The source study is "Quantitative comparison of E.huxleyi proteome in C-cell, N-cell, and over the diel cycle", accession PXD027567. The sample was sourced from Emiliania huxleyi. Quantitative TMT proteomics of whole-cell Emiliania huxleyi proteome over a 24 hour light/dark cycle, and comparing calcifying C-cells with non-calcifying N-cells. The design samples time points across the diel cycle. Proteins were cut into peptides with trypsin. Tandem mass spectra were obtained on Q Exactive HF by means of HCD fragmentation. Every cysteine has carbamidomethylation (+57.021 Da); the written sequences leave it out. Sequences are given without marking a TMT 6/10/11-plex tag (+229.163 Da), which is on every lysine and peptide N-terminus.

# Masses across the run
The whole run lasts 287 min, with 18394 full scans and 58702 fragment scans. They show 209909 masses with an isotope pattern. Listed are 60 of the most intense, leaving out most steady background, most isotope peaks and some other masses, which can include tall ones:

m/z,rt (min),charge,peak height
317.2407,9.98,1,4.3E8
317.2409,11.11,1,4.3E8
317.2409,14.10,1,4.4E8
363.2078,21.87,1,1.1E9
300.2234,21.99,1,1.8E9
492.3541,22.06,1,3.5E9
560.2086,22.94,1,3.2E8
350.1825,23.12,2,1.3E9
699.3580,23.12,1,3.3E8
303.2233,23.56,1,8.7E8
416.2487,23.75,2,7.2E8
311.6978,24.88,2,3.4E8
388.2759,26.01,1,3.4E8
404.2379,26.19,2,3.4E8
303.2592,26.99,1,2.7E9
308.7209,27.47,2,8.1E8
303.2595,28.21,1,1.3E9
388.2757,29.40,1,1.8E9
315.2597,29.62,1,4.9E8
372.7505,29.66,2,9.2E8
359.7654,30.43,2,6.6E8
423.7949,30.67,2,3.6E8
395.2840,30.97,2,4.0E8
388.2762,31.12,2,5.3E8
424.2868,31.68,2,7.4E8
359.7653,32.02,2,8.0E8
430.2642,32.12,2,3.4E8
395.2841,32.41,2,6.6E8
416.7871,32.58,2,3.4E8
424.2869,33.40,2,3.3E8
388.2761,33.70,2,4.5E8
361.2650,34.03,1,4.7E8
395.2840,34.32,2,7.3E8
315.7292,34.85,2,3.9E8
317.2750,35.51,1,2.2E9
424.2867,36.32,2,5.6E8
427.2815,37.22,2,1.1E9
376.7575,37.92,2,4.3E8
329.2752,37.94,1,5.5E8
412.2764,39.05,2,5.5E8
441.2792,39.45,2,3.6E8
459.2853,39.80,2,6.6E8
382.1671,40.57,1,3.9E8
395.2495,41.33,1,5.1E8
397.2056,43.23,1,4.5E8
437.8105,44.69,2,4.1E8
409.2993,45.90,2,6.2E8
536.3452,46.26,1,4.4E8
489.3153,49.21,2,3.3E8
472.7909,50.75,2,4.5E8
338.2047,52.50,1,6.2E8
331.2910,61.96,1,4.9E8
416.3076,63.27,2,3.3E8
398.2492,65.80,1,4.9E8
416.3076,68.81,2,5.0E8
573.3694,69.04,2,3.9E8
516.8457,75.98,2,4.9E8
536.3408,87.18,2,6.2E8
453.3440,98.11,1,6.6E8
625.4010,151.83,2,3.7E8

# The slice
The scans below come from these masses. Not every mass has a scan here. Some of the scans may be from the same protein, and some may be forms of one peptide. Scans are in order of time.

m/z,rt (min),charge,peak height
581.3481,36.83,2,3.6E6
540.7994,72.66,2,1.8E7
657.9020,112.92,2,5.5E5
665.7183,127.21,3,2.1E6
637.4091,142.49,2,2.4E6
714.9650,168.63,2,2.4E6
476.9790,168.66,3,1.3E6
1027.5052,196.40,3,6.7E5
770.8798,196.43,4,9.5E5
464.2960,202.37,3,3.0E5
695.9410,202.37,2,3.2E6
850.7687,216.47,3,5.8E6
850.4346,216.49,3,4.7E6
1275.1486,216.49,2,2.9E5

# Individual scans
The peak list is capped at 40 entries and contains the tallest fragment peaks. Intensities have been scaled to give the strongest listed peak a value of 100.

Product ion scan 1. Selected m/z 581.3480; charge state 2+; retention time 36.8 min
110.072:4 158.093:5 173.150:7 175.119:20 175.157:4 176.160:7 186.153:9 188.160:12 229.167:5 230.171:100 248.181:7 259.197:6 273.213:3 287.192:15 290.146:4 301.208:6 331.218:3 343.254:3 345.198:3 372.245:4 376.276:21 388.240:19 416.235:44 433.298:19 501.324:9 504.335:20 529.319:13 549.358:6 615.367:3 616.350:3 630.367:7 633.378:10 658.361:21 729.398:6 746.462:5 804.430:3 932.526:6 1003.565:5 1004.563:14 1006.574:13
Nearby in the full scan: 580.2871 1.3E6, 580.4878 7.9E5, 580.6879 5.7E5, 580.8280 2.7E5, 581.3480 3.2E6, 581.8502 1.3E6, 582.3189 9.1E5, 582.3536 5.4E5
Shortlist:
- GEIEAGK: 99%
From: Uncharacterized protein (EMIHUDRAFT_457790, R1CMY0)
Fragment annotation: 376.276 [y1]; 433.298 [y2]; 504.335 [y3]; 633.378 [y4]; 746.462 [y5]; 287.192 [b1]; 416.235 [b2]; 529.319 [b3]; 658.361 [b4]; 729.398 [b5]; 615.367 [y4-H2O]; 616.350 [y4-NH3]; 259.197 [a1]; 388.240 [a2]; 501.324 [a3]; 630.367 [a4]; 230.171 [whole tag]

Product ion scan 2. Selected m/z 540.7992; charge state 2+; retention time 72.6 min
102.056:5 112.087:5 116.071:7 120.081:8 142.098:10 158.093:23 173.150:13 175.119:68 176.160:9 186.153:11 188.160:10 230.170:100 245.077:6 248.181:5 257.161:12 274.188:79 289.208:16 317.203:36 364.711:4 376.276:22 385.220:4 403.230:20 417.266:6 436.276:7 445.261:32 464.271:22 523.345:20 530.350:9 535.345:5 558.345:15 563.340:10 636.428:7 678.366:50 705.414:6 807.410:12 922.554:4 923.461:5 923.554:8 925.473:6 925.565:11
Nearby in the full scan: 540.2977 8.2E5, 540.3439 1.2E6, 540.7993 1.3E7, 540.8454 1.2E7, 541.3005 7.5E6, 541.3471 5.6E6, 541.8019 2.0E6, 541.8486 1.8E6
Shortlist:
- SFVDEVR: 99%
From: V-type proton ATPase subunit a (EMIHUDRAFT_64876, R1CNN9)
Fragment annotation: 175.119 [y1]; 274.188 [y2]; 403.230 [y3]; 317.203 [b1]; 464.271 [b2]; 563.340 [b3]; 678.366 [b4]; 807.410 [b5]; 158.093 [y1-NH3]; 257.161 [y2-NH3]; 385.220 [y3-H2O]; 289.208 [a1]; 436.276 [a2]; 535.345 [a3]; 245.077 [DE internal]; 102.056 [Imm-E]; 112.087 [Imm-R-NH3]; 120.081 [Imm-F]; 230.170 [whole tag]

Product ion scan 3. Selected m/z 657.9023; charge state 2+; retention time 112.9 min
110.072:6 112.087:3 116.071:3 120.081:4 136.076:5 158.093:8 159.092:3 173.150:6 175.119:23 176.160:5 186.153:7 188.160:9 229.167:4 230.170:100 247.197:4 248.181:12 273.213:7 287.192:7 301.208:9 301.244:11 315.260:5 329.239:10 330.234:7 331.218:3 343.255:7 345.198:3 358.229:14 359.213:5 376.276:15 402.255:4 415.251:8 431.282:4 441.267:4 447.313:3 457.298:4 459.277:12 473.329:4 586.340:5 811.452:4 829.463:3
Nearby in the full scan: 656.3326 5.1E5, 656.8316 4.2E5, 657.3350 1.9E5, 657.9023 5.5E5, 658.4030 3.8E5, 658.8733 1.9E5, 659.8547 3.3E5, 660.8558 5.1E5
Shortlist:
- VQEAATLVVR: 99%
From: Regulator of microtubule dynamics protein 1 (EHUX00137_LOCUS22900, A0A7S3SLM6)
Fragment annotation: 175.119 [y1]; 329.239 [b1]; 457.298 [b2]; 586.340 [b3]; 829.463 [b6]; 158.093 [y1-NH3]; 811.452 [b6-H2O]; 301.244 [a1]; 112.087 [Imm-R-NH3]; 230.170 [whole tag]

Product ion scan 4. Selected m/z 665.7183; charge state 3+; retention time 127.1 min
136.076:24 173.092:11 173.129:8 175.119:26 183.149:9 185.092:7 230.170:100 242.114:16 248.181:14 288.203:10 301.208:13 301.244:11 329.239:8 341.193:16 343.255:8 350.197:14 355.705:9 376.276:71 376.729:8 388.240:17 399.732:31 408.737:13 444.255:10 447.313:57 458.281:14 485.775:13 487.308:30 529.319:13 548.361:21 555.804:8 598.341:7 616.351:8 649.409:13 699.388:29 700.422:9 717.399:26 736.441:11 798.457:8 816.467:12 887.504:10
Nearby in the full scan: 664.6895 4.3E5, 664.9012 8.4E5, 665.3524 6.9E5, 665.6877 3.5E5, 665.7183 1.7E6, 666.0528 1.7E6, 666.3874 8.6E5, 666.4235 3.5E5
Shortlist:
- EVASTVATASLSTTAK: 99%
From: Uncharacterized protein (EMIHUDRAFT_458270, R1CHE6)
Fragment annotation: 376.276 [y1]; 447.313 [y2]; 548.361 [y3]; 649.409 [y4]; 736.441 [y5]; 458.281 [b2]; 529.319 [b3]; 616.351 [b4]; 717.399 [b5]; 816.467 [b6]; 887.504 [b7]; 598.341 [b4-H2O]; 699.388 [b5-H2O]; 798.457 [b6-H2O]; 173.092 [AT internal]; 230.170 [whole tag]

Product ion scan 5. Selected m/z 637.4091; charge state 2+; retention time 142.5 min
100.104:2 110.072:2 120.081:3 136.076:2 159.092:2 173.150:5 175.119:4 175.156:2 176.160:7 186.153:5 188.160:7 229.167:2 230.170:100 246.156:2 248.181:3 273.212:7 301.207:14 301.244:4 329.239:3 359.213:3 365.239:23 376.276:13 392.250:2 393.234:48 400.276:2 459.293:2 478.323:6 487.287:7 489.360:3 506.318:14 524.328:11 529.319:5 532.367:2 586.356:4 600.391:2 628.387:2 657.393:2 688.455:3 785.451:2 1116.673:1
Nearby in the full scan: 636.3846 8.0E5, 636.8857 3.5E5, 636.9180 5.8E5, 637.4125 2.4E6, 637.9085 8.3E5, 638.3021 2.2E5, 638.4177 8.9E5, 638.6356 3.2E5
Shortlist:
- AWVAQLK: 90%
From: Flavodoxin-like domain-containing protein (EHUX00137_LOCUS385, A0A7S3VWG8)
Fragment annotation: 376.276 [y1]; 489.360 [y2]; 688.455 [y4]; 301.207 [b1]; 487.287 [b2]; 586.356 [b3]; 657.393 [b4]; 785.451 [b5]; 600.391 [y3-NH3]; 273.212 [a1]; 459.293 [a2]; 159.092 [Imm-W]; 230.170 [whole tag]

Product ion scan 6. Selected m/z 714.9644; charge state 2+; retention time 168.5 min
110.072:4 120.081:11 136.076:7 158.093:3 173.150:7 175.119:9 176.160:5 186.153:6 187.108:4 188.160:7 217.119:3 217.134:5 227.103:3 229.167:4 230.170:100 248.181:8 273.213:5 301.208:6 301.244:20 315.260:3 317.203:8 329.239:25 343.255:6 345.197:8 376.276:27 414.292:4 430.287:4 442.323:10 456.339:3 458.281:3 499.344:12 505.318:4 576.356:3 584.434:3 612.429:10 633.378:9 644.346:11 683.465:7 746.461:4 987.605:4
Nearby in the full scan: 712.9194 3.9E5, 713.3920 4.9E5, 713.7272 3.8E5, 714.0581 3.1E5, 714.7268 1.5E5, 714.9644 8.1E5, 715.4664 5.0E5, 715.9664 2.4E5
Shortlist:
- VIGLALGAEK: 99%
From: Uncharacterized protein (EMIHUDRAFT_457790, R1CMY0)
Fragment annotation: 376.276 [y1]; 505.318 [y2]; 576.356 [y3]; 633.378 [y4]; 746.461 [y5]; 987.605 [y8]; 329.239 [b1]; 442.323 [b2]; 499.344 [b3]; 612.429 [b4]; 683.465 [b5]; 301.244 [a1]; 584.434 [a4]; 230.170 [whole tag]

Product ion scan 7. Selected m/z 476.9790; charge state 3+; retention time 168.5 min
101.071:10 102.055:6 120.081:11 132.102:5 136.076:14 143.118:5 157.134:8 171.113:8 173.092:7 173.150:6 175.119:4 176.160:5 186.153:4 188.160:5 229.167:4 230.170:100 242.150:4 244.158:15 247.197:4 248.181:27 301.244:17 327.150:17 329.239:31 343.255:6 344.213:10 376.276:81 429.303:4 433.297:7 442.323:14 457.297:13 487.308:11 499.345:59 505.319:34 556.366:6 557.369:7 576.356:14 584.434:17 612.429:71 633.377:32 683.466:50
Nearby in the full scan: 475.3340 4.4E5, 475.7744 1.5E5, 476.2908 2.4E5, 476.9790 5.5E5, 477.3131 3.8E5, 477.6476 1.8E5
The same neutral mass as scan 6, at another charge and at about the same time. Shared peaks include scan 6's b2, b3, b4, b5, y1, y2, y3 and y4.
Shortlist:
- VIGLALGAEK: 99%
From: Uncharacterized protein (EMIHUDRAFT_457790, R1CMY0)
Fragment annotation: 376.276 [y1]; 505.319 [y2]; 576.356 [y3]; 633.377 [y4]; 329.239 [b1]; 442.323 [b2]; 499.345 [b3]; 612.429 [b4]; 683.466 [b5]; 487.308 [y2-H2O]; 244.158 [y2-H2O 2+]; 301.244 [a1]; 584.434 [a4]; 143.118 [IG-CO internal]; 171.113 [IG internal]; 242.150 [GLA internal]; 102.055 [Imm-E]; 230.170 [whole tag]

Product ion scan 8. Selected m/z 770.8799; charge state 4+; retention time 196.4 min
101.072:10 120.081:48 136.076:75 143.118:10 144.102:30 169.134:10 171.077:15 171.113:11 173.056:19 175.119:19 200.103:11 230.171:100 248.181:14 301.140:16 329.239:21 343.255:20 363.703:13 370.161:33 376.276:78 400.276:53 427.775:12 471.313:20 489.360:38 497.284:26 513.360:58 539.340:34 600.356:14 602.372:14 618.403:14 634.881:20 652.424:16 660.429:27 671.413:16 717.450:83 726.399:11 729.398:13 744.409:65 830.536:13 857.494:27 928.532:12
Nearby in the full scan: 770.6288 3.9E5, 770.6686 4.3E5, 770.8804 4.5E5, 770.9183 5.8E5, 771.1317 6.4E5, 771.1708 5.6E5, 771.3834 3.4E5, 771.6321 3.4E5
Shortlist:
- VAIFGLGDQAGYGDNFCDAM[Oxidation]DELK: 90%
From: Flavodoxin-like domain-containing protein (EHUX00137_LOCUS385, A0A7S3VWG8)
Fragment annotation: 376.276 [y1]; 489.360 [y2]; 618.403 [y3]; 329.239 [b1]; 400.276 [b2]; 513.360 [b3]; 660.429 [b4]; 717.450 [b5]; 830.536 [b6]; 143.118 [GL-CO internal]; 171.113 [GL internal]; 173.056 [GD internal]; 200.103 [QA internal]; 101.072 [Imm-Q]; 120.081 [Imm-F]; 136.076 [Imm-Y]; 230.171 [whole tag]

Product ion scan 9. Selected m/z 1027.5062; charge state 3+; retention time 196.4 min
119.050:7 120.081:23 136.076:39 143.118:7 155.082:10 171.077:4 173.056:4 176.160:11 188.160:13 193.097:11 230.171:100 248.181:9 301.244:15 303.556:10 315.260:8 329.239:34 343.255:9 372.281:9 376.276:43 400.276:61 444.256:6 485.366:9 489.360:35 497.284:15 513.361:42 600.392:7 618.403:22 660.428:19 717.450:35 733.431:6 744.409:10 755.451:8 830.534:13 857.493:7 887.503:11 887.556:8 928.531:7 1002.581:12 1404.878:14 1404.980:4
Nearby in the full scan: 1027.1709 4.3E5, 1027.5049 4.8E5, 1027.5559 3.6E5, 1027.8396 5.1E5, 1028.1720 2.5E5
Same neutral mass as scan 8, at another charge and at about the same time. The peaks in common include scan 8's b2, b3, b4, b5, b6, y1, y2 and y3.
Shortlist:
- VAIFGLGDQAGYGDNFCDAM[Oxidation]DELK: 90%
From: Flavodoxin-like domain-containing protein (EHUX00137_LOCUS385, A0A7S3VWG8)
Fragment annotation: 376.276 [y1]; 489.360 [y2]; 618.403 [y3]; 733.431 [y4]; 329.239 [b1]; 400.276 [b2]; 513.361 [b3]; 660.428 [b4]; 717.450 [b5]; 830.534 [b6]; 887.556 [b7]; 1002.581 [b8]; 600.392 [y3-H2O]; 887.503 [y6-CH4SO]; 301.244 [a1]; 372.281 [a2]; 485.366 [a3]; 173.056 [GD internal]; 120.081 [Imm-F]; 136.076 [Imm-Y]; 230.171 [whole tag]

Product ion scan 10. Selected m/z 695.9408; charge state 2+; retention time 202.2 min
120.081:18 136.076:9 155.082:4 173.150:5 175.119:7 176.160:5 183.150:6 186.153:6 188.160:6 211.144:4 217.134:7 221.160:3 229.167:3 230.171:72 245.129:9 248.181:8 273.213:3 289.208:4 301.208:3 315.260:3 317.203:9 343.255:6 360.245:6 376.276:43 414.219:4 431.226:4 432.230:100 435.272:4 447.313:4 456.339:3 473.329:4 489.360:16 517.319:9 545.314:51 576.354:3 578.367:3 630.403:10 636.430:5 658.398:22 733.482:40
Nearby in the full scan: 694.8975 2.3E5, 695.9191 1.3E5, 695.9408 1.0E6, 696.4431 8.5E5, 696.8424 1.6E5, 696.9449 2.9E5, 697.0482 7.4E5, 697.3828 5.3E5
Shortlist:
- SDLIPFLK: 99%
From: Uncharacterized protein (EMIHUDRAFT_457790, R1CMY0)
Fragment annotation: 376.276 [y1]; 489.360 [y2]; 636.430 [y3]; 733.482 [y4]; 317.203 [b1]; 432.230 [b2]; 545.314 [b3]; 658.398 [b4]; 414.219 [b2-H2O]; 289.208 [a1]; 517.319 [a3]; 630.403 [a4]; 183.150 [IP-CO internal]; 211.144 [IP internal]; 217.134 [PF-CO internal]; 245.129 [PF internal]; 120.081 [Imm-F]; 230.171 [whole tag]

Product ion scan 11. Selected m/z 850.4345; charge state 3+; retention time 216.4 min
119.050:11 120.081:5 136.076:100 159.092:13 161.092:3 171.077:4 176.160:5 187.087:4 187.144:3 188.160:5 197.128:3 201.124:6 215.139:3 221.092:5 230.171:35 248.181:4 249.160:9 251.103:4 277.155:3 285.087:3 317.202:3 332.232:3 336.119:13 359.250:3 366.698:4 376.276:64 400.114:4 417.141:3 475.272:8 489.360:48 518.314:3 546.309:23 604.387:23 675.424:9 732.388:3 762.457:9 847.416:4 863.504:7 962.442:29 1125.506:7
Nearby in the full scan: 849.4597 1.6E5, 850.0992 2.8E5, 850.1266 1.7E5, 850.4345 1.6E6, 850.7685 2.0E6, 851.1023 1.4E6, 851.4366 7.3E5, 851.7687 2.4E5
Shortlist:
- SGTAWDDYLYGDLTSADLK: 99%
From: Flavodoxin-like domain-containing protein (EHUX00137_LOCUS385, A0A7S3VWG8)
Fragment annotation: 376.276 [y1]; 489.360 [y2]; 604.387 [y3]; 675.424 [y4]; 762.457 [y5]; 863.504 [y6]; 317.202 [b1]; 475.272 [b3]; 546.309 [b4]; 732.388 [b5]; 847.416 [b6]; 962.442 [b7]; 1125.506 [b8]; 359.250 [y1-NH3]; 518.314 [a4]; 187.144 [LT-CO internal]; 197.128 [LT-H2O internal]; 215.139 [LT internal]; 221.092 [YG internal]; 249.160 [YL-CO internal]; 277.155 [YL internal]; 336.119 [YGD internal]; 417.141 [WDD internal]; 136.076 [Imm-Y]; 159.092 [Imm-W]; 230.171 [whole tag]

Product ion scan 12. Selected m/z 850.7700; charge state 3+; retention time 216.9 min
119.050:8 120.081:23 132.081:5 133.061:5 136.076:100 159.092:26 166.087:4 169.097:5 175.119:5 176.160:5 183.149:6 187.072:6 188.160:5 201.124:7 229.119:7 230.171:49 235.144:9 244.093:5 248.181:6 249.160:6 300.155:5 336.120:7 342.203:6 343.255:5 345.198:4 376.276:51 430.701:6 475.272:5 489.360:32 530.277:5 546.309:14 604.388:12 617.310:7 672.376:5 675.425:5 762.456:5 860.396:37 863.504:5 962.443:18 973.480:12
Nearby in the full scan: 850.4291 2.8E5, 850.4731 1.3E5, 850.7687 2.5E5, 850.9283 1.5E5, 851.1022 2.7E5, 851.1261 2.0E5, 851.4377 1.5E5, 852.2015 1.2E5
Shortlist:
- SGTAWDDYLYGDLTSADLK isolated at M+1: 99%
From: Flavodoxin-like domain-containing protein (EHUX00137_LOCUS385, A0A7S3VWG8)
Fragment annotation: 376.276 [y1]; 489.360 [y2]; 604.388 [y3]; 675.425 [y4]; 762.456 [y5]; 863.504 [y6]; 475.272 [b3]; 546.309 [b4]; 962.443 [b7]; 187.072 [AD internal]; 201.124 [DL-CO internal]; 229.119 [DL internal]; 300.155 [ADL internal]; 336.120 [YGD internal]; 136.076 [Imm-Y]; 159.092 [Imm-W]; 230.171 [whole tag]

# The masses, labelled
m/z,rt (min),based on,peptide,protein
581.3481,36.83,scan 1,GEIEAGK,Uncharacterized protein (R1CMY0)
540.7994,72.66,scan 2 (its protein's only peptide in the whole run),SFVDEVR,V-type proton ATPase subunit a (R1CNN9) (rests on one peptide)
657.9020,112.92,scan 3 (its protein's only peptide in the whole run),VQEAATLVVR,Regulator of microtubule dynamics protein 1 (A0A7S3SLM6) (rests on one peptide)
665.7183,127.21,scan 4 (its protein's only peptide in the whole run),EVASTVATASLSTTAK,Uncharacterized protein (R1CHE6) (rests on one peptide)
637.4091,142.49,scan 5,AWVAQLK,Flavodoxin-like domain-containing protein (A0A7S3VWG8)
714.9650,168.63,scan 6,VIGLALGAEK,Uncharacterized protein (R1CMY0)
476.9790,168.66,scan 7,VIGLALGAEK,Uncharacterized protein (R1CMY0)
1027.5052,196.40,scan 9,VAIFGLGDQAGYGDNFCDAM[Oxidation]DELK,Flavodoxin-like domain-containing protein (A0A7S3VWG8)
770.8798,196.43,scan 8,VAIFGLGDQAGYGDNFCDAM[Oxidation]DELK,Flavodoxin-like domain-containing protein (A0A7S3VWG8)
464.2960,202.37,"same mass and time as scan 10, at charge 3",SDLIPFLK,Uncharacterized protein (R1CMY0)
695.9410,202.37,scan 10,SDLIPFLK,Uncharacterized protein (R1CMY0)
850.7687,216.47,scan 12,SGTAWDDYLYGDLTSADLK isolated at M+1,Flavodoxin-like domain-containing protein (A0A7S3VWG8)
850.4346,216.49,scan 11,SGTAWDDYLYGDLTSADLK,Flavodoxin-like domain-containing protein (A0A7S3VWG8)
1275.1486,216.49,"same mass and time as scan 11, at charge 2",SGTAWDDYLYGDLTSADLK,Flavodoxin-like domain-containing protein (A0A7S3VWG8)

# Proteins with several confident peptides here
- Scans 1, 6, 7 and 10: 3 peptides of Uncharacterized protein (EMIHUDRAFT_457790, R1CMY0). These scans cover residues 29-38 and 41-55 of its 573 residues.
- Scans 5, 8, 9, 11 and 12: 3 peptides of Flavodoxin-like domain-containing protein (EHUX00137_LOCUS385, A0A7S3VWG8). These scans cover residues 88-106, 110-133 and 185-191 of its 197 residues.